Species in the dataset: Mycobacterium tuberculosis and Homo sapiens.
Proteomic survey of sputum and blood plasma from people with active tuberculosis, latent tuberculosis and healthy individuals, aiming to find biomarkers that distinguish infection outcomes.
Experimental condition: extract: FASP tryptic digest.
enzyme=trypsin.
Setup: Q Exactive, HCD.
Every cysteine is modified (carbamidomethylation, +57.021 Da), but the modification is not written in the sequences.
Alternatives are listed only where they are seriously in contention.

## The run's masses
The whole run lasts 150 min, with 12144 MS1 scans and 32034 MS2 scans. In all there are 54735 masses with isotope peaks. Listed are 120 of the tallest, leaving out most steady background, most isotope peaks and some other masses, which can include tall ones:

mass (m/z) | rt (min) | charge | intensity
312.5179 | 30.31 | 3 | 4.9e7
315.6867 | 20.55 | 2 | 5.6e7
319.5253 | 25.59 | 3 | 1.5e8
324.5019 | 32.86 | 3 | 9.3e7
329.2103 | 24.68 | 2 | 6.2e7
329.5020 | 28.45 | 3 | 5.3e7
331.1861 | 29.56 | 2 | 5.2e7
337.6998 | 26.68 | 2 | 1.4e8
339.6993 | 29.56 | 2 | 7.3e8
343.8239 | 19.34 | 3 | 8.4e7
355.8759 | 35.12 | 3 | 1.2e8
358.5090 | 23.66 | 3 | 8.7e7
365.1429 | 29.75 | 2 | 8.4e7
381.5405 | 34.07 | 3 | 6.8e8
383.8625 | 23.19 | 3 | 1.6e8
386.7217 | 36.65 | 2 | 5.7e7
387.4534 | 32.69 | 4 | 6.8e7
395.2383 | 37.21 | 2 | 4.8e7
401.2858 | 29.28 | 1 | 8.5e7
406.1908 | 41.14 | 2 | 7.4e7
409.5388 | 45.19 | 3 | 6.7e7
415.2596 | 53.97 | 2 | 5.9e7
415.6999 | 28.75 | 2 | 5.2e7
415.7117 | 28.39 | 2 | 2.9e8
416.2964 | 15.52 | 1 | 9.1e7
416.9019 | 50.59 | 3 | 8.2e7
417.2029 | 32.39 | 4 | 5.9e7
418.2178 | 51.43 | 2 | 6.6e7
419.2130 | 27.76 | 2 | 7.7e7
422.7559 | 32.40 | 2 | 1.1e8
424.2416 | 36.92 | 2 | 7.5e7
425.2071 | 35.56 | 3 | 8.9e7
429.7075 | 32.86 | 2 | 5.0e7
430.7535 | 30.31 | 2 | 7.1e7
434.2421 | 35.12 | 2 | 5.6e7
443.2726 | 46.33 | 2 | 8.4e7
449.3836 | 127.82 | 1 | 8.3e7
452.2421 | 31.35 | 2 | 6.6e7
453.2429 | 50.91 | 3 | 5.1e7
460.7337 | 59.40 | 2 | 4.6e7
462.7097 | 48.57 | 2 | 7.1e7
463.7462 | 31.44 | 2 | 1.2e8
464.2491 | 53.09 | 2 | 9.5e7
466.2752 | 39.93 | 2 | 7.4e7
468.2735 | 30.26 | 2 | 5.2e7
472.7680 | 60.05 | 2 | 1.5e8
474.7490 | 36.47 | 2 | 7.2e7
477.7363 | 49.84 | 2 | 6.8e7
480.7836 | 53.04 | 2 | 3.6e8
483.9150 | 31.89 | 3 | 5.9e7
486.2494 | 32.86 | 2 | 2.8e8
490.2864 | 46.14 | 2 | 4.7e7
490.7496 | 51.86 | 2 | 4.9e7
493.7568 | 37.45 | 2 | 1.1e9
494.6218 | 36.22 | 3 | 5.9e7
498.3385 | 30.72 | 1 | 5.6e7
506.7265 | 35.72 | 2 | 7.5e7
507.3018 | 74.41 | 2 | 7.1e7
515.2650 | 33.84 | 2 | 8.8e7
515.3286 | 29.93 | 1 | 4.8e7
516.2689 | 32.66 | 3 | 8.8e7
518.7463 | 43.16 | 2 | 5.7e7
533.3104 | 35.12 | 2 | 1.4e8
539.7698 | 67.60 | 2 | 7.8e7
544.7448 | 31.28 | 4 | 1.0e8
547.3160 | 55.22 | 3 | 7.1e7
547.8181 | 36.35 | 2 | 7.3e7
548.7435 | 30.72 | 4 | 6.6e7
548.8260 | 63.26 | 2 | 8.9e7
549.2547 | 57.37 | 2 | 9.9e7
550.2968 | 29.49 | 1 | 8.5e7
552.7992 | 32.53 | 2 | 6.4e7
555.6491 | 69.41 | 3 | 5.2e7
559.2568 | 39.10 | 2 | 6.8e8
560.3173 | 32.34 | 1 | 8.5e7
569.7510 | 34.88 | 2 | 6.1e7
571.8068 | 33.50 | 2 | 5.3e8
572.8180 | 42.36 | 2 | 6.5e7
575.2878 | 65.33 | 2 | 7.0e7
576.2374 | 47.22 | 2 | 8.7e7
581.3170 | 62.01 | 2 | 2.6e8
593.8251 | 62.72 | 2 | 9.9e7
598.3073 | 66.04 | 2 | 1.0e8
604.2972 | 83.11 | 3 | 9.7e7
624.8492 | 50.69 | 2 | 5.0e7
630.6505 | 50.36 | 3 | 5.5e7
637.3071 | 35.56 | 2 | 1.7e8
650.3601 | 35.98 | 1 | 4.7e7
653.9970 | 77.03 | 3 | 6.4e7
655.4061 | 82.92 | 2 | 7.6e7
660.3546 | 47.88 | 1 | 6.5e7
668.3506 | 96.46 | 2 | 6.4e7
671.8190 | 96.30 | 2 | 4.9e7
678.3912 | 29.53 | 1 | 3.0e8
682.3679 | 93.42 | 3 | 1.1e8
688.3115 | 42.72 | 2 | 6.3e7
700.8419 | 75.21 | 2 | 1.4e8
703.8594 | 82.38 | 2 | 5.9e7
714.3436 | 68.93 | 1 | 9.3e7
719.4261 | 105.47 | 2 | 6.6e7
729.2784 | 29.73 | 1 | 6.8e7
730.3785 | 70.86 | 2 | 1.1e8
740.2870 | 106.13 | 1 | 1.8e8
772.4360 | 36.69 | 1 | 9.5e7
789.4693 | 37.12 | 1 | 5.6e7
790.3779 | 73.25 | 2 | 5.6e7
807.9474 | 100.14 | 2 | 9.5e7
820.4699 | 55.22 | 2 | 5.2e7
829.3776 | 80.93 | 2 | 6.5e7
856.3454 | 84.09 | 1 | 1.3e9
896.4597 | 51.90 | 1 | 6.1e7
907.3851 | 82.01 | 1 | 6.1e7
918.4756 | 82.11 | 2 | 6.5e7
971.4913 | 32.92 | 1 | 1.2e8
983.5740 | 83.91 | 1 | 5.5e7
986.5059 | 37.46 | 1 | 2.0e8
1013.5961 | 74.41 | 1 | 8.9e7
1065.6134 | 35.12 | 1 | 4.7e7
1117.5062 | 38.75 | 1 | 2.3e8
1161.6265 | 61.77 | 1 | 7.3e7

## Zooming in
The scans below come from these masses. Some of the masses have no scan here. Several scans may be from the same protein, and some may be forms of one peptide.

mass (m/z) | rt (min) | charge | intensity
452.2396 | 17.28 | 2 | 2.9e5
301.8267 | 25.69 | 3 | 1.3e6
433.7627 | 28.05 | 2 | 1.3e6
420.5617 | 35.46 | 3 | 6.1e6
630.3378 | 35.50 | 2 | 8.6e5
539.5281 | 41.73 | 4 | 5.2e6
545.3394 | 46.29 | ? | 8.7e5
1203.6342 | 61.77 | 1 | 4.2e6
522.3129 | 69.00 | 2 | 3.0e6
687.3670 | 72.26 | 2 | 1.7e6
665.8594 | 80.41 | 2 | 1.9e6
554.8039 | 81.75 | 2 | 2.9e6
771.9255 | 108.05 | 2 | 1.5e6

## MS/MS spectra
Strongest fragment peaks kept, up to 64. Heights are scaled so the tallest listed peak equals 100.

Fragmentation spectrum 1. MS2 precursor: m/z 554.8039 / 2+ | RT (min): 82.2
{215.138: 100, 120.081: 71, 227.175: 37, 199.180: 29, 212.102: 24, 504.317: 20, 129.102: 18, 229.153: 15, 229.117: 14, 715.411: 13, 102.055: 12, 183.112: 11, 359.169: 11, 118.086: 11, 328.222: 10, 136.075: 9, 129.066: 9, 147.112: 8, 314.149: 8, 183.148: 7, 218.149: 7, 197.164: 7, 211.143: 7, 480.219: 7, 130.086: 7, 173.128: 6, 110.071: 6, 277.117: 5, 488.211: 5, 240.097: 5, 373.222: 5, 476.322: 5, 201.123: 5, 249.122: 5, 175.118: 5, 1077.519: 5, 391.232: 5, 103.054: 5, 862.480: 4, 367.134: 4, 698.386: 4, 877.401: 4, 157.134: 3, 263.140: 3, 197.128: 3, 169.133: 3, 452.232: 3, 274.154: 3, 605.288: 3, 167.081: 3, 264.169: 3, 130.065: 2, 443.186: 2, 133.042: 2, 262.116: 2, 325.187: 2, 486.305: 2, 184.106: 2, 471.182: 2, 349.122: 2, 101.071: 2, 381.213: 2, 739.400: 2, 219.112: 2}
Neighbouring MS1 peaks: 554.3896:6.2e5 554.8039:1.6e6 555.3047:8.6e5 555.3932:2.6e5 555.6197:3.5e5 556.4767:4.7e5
Proposed sequence: KYVLPNFEV (99%)
From: Complement C4-A (C4A, P0C0L4) (or a close relative)
Identified fragments: imm F 120.081, b4 504.317, y2-H2O 229.117, b6 715.411, imm E 102.055, int. PNF 359.169, y1 118.086, imm Y 136.075, int. PNFE 488.211, b3-H2O 373.222, a4 476.322, b3 391.232, b7 862.480, b6-NH3 698.386, b2-H2O 274.154, y5 605.288, a2 264.169, int. LPN 325.187, b4-H2O 486.305

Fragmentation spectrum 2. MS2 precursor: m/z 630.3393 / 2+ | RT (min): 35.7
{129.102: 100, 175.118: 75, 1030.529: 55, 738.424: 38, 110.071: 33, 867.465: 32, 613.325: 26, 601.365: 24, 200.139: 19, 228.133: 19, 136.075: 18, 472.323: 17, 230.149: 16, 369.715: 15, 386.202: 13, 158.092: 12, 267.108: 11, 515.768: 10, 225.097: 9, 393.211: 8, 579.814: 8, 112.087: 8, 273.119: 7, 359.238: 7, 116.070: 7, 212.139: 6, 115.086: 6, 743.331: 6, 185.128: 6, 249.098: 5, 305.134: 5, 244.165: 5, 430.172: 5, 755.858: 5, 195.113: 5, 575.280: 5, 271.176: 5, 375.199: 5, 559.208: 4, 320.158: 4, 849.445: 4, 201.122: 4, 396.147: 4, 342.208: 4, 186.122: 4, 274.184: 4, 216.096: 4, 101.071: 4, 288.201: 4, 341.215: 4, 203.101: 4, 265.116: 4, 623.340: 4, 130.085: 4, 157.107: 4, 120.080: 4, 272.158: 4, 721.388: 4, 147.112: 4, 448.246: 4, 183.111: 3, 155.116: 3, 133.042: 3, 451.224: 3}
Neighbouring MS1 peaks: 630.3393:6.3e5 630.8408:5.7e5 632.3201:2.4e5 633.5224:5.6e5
Proposed sequence: TKYEHELALR (99%)
From: Keratin, type I cytoskeletal 16 (KRT16, P08779) (or a close relative), a common contaminant
Identified fragments: y1 175.118, y8 1030.529, y6 738.424, imm H 110.071, y7 867.465, y5 601.365, imm Y 136.075, y4 472.323, b2 230.149, y6 2+ 369.715, y1-NH3 158.092, int. EH 267.108, y8 2+ 515.768, b3 393.211, y9 2+ 579.814, imm R-NH3 112.087, y3 359.238, b2-H2O 212.139, int. LA 185.128, int. EH-H2O 249.098, int. YEH 430.172, y2-NH3 271.176, b3-H2O 375.199, int. EHE 396.147, y2 288.201, y1-H2O 157.107, b7 2+ 451.224

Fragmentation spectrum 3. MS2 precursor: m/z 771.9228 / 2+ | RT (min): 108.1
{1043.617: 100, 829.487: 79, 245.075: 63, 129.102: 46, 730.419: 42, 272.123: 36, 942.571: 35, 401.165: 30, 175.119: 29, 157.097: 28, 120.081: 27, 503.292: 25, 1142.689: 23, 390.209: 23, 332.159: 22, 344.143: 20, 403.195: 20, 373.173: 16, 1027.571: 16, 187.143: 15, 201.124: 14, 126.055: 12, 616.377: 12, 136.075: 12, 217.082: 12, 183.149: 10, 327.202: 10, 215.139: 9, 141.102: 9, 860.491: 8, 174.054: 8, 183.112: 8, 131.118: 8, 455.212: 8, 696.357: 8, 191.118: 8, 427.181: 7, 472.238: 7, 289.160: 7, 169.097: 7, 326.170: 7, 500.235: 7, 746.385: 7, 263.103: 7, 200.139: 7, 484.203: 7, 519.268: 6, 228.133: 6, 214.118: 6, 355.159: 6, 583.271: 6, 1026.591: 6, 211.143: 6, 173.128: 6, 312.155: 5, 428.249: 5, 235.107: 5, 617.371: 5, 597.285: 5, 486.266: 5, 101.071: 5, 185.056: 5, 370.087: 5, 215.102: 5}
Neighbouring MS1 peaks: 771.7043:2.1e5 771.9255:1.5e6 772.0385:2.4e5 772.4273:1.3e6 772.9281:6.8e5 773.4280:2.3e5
Proposed sequence: GVDEVTIVNILTNR (99%)
From: Annexin A2 (ANXA2, P07355)
Identified fragments: y9 1043.617, y7 829.487, int. DE 245.075, a2 129.102, y6 730.419, b3 272.123, y8 942.571, b4 401.165, y1 175.119, b2 157.097, y4 503.292, y10 1142.689, y3 390.209, int. VDE 344.143, a4 373.173, int. TI-CO 187.143, int. VT 201.124, y5 616.377, int. DE-CO 217.082, int. IVN 327.202, int. TI 215.139, int. VT-H2O 183.112, b7-H2O 696.357, a5 472.238, y2 289.160, b5 500.235, int. NI-CO 200.139, int. NI 228.133, int. VN 214.118, b6-H2O 583.271, y9-NH3 1026.591, int. VT-CO 173.128, int. TIVN 428.249, y4-NH3 486.266, int. VD 215.102

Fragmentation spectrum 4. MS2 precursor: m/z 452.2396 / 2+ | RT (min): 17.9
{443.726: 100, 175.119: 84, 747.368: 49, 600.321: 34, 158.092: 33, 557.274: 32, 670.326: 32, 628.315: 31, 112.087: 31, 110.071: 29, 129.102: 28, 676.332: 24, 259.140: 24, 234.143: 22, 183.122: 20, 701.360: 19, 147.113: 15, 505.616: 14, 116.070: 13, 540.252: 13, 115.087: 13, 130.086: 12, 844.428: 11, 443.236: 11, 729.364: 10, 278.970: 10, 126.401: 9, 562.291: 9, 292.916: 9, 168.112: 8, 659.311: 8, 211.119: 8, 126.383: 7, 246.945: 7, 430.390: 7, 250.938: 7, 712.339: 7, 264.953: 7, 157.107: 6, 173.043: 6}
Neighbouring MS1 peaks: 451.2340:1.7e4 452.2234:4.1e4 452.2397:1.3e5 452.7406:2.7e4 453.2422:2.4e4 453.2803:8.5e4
Proposed sequence: RANSAGATR (99%)
From: Gelsolin (GSN, P06396)
Identified fragments: p-NH3 2+ 443.726, y1 175.119, y8 747.368, a7 600.321, y1-NH3 158.092, b6 557.274, b7 628.315, imm R-NH3 112.087, y7 676.332, y2-NH3 259.140, a8 701.360, b6-NH3 540.252, p-H2O 2+ 443.236, b8 729.364, y6 562.291, y7-NH3 659.311, b2-NH3 211.119, b8-NH3 712.339, y1-H2O 157.107

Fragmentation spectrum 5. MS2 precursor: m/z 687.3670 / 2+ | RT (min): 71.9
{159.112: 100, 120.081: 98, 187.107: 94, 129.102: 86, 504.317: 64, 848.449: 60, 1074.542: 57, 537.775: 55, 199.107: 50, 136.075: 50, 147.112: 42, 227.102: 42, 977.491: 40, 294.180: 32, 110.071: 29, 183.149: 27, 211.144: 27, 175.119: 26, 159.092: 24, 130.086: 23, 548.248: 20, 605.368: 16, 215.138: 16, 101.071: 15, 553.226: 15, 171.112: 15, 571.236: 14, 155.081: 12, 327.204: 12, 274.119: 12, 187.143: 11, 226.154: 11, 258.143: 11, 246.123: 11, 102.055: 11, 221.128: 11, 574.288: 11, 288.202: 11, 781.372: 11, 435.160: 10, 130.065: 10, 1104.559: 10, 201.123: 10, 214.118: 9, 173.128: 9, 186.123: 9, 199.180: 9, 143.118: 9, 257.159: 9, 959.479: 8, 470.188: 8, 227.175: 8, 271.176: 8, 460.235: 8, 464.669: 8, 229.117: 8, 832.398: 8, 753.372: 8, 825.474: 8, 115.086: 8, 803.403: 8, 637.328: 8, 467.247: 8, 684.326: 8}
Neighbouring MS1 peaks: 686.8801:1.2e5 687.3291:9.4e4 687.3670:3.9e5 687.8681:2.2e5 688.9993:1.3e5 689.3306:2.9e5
Proposed sequence: SVLPEGGETPLFK (99%)
From: Gelsolin (GSN, P06396)
Identified fragments: a2 159.112, imm F 120.081, b2 187.107, y1-H2O 129.102, y4 504.317, y8 848.449, y10 1074.542, y10 2+ 537.775, int. TP 199.107, y1 147.112, int. PE 227.102, y9 977.491, y2 294.180, int. LP-CO 183.149, int. LP 211.144, y1-NH3 130.086, y5 605.368, int. TP-CO 171.112, int. PEGGET 571.236, imm E 102.055, y9-H2O 959.479, int. PEGGE 470.188

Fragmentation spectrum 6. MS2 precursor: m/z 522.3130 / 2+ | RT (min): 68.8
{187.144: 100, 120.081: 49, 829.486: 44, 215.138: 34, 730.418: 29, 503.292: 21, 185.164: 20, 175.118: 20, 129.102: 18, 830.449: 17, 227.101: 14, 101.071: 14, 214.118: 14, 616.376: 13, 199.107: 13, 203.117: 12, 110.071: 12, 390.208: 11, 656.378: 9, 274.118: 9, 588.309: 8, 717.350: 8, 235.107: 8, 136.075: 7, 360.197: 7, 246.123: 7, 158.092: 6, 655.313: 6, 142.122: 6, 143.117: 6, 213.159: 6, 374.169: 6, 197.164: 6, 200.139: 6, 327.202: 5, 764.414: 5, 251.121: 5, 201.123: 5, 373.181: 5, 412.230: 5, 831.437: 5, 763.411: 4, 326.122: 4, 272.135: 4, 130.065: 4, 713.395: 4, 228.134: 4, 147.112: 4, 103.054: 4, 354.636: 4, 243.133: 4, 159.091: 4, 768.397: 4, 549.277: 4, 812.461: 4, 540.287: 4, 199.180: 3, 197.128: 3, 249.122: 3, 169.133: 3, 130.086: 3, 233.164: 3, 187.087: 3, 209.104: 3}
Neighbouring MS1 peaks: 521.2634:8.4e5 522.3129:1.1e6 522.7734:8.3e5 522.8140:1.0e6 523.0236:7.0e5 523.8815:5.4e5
Compared with scan 3, this peptide measures about 499.22 Da lighter. Shared peaks include that scan's y1, y3, y4, y5, y6 and y7.
Proposed sequence: TIVNILTNR (99%)
From: Annexin A2 (ANXA2, P07355)
Identified fragments: a2 187.144, y7 829.486, b2 215.138, y6 730.418, y4 503.292, int. IV-CO 185.164, y1 175.118, int. VN 214.118, y5 616.376, y3 390.208, y1-NH3 158.092, int. IV 213.159, int. NI-CO 200.139, int. IVN 327.202, y3-NH3 373.181, y2-NH3 272.135, y6-NH3 713.395, int. NI 228.134, y7-NH3 812.461, b2-H2O 197.128

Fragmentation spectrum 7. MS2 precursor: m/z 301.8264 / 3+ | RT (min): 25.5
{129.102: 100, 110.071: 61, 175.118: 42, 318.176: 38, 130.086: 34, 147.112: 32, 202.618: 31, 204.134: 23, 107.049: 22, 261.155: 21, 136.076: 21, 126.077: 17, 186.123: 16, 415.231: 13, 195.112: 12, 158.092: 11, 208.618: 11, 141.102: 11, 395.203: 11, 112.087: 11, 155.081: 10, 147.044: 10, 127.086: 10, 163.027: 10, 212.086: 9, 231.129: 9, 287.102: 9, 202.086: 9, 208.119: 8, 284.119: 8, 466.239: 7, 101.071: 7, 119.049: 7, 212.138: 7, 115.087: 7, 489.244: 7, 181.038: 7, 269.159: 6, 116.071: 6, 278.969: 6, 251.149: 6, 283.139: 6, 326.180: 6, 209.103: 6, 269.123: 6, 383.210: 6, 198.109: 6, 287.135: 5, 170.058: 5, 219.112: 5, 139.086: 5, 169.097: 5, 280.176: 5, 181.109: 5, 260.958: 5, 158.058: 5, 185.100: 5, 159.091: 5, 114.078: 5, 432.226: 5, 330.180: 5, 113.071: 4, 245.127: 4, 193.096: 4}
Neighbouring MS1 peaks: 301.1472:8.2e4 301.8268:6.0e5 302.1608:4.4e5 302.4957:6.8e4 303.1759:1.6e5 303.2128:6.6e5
Proposed sequence: KKM[Oxidation]GMHR (35%) / KKMGM[Oxidation]HR (15%) / something else (50%)
Too few site-determining ions to place the modification firmly.
From: Protein hinderin (KIAA1328, Q86T90), if the peptide is right
Identified fragments, assuming the first: b2 2+ 129.102, imm H 110.071, y1 175.118, b3 2+ 202.618, y1-NH3 158.092, imm R-NH3 112.087, b4 2+ 231.129

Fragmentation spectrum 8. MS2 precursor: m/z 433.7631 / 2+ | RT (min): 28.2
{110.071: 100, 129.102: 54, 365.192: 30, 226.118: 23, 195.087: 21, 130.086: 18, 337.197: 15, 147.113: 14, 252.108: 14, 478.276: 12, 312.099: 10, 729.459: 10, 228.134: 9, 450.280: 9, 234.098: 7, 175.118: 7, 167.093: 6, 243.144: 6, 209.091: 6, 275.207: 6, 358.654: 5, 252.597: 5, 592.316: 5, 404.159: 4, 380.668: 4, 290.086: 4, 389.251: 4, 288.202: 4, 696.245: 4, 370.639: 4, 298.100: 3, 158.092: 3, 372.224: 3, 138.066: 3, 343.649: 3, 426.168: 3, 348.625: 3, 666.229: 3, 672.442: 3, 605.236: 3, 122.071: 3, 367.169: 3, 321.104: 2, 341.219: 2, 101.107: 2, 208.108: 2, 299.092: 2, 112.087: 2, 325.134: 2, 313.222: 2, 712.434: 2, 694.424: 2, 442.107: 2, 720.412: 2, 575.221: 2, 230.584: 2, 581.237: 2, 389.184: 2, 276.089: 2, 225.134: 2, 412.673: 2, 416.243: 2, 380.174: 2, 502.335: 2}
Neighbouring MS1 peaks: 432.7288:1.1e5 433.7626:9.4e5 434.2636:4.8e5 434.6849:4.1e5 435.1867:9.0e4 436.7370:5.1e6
Proposed sequence: HINNLKK (45%) / HINLNKK (35%) / HNINLKK (15%)
The peaks leave doubt about the order of one residue pair.
From: Centrosomal protein of 85 kDa (CEP85, Q6P2H3), if the peptide is right
Identified fragments, assuming the first: imm H 110.071, y1-H2O 129.102, b3 365.192, y1-NH3 130.086, a3 337.197, y1 147.113, y6 729.459, int. IN 228.134, y2 275.207, b5 592.316, imm K 101.107, y6-NH3 712.434, b6 720.412, y4 502.335

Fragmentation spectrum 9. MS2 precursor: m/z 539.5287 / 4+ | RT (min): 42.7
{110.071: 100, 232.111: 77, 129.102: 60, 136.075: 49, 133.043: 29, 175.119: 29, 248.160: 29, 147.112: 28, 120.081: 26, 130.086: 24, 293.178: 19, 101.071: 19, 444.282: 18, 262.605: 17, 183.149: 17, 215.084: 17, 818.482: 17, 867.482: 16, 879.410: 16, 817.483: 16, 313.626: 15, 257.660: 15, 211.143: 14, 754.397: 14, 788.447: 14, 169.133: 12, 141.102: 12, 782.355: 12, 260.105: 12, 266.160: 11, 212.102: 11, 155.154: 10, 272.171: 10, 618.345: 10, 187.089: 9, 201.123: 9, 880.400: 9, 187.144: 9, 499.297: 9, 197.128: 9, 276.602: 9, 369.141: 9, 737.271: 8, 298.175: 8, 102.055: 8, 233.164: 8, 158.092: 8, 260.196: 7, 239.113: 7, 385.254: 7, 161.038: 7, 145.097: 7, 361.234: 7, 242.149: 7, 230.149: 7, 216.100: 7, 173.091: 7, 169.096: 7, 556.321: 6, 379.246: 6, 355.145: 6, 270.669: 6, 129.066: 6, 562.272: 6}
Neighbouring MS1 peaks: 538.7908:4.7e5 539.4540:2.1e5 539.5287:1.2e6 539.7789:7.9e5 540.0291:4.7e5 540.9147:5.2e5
Proposed sequence: HK[Methyl]VYACEVTHQGLSSPVTK (30%) / HKVYACE[Methyl]VTHQGLSSPVTK (5%) / something else (65%)
Too few site-determining ions to place the modification firmly.
From: Immunoglobulin kappa light chain (P0DOX7) (or a close relative), if the peptide is right
Identified fragments, assuming the first: imm H 110.071, y1-H2O 129.102, imm Y 136.075, imm C(cam) 133.043, y2 248.160, y1 147.112, y1-NH3 130.086, imm Q 101.071, y4 444.282, y8 788.447, y5 2+ 266.160, y6 618.345, int. PVT 298.175, imm E 102.055, b3-H2O 361.234, y2-H2O 230.149, b3 379.246

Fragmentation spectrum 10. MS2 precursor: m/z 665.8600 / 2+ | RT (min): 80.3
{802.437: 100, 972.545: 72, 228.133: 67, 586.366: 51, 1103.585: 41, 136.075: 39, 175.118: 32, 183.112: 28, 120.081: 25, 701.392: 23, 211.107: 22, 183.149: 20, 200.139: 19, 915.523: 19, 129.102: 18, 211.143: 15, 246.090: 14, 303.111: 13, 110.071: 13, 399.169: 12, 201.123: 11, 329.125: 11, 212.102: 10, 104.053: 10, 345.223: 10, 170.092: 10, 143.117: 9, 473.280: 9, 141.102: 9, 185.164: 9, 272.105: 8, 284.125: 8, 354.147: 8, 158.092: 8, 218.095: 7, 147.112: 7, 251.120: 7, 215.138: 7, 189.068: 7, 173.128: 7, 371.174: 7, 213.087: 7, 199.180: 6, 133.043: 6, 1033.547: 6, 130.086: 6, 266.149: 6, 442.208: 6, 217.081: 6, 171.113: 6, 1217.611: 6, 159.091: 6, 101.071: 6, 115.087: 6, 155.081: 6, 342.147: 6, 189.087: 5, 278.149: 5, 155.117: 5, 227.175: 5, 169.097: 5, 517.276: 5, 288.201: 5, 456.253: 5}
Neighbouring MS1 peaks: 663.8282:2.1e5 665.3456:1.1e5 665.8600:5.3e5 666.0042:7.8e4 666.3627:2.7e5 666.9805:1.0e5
Proposed sequence: LNMGITDLQGLR (99%)
From: Complement C4-A (C4A, P0C0L4) (or a close relative)
Identified fragments: y7 802.437, y9 972.545, b2 228.133, y5 586.366, y10 1103.585, y1 175.118, y6 701.392, b2-NH3 211.107, a2 200.139, y8 915.523, int. NM 246.090, int. NMG 303.111, b4-NH3 399.169, imm M 104.053, y3 345.223, int. GI-CO 143.117, y4 473.280, y1-NH3 158.092, int. NM-CO 218.095, int. IT 215.138, int. MG 189.068, int. TD 217.081, int. GI 171.113, imm Q 101.071, b3-NH3 342.147, int. TD-CO 189.087, y2 288.201, y4-NH3 456.253

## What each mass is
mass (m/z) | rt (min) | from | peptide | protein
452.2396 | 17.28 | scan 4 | RANSAGATR | GSN
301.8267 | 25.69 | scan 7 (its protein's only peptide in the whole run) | KKM[Oxidation]GMHR (only a guess) | KIAA1328, if the peptide is right (rests on one peptide)
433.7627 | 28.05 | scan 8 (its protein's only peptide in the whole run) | HINNLKK (only a guess) | CEP85, if the peptide is right (rests on one peptide)
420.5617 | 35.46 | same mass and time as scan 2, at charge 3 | TKYEHELALR | KRT16 (or a close relative), a contaminant
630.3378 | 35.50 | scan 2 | TKYEHELALR | KRT16 (or a close relative), a contaminant
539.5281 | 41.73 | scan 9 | HK[Methyl]VYACEVTHQGLSSPVTK (only a guess) | Immunoglobulin kappa light chain (P0DOX7) (or a close relative), if the peptide is right
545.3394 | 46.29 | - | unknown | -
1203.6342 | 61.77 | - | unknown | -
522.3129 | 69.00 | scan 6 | TIVNILTNR | ANXA2
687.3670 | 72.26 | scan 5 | SVLPEGGETPLFK | GSN
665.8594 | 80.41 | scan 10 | LNMGITDLQGLR | C4A (or a close relative)
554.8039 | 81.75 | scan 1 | KYVLPNFEV | C4A (or a close relative)
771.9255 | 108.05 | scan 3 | GVDEVTIVNILTNR | ANXA2

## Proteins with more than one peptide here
- Scans 1 and 10: 2 peptides of Complement C4-A (C4A, P0C0L4). These scans cover residues 235-243 and 326-337 of its 1744 residues. Each could also come from a close relative.
- Scans 3 and 6: 2 peptides of Annexin A2 (ANXA2, P07355). These scans cover residues 50-63 of its 339 residues.
- Scans 4 and 5: 2 peptides of Gelsolin (GSN, P06396). These scans cover residues 378-390 and 569-577 of its 782 residues.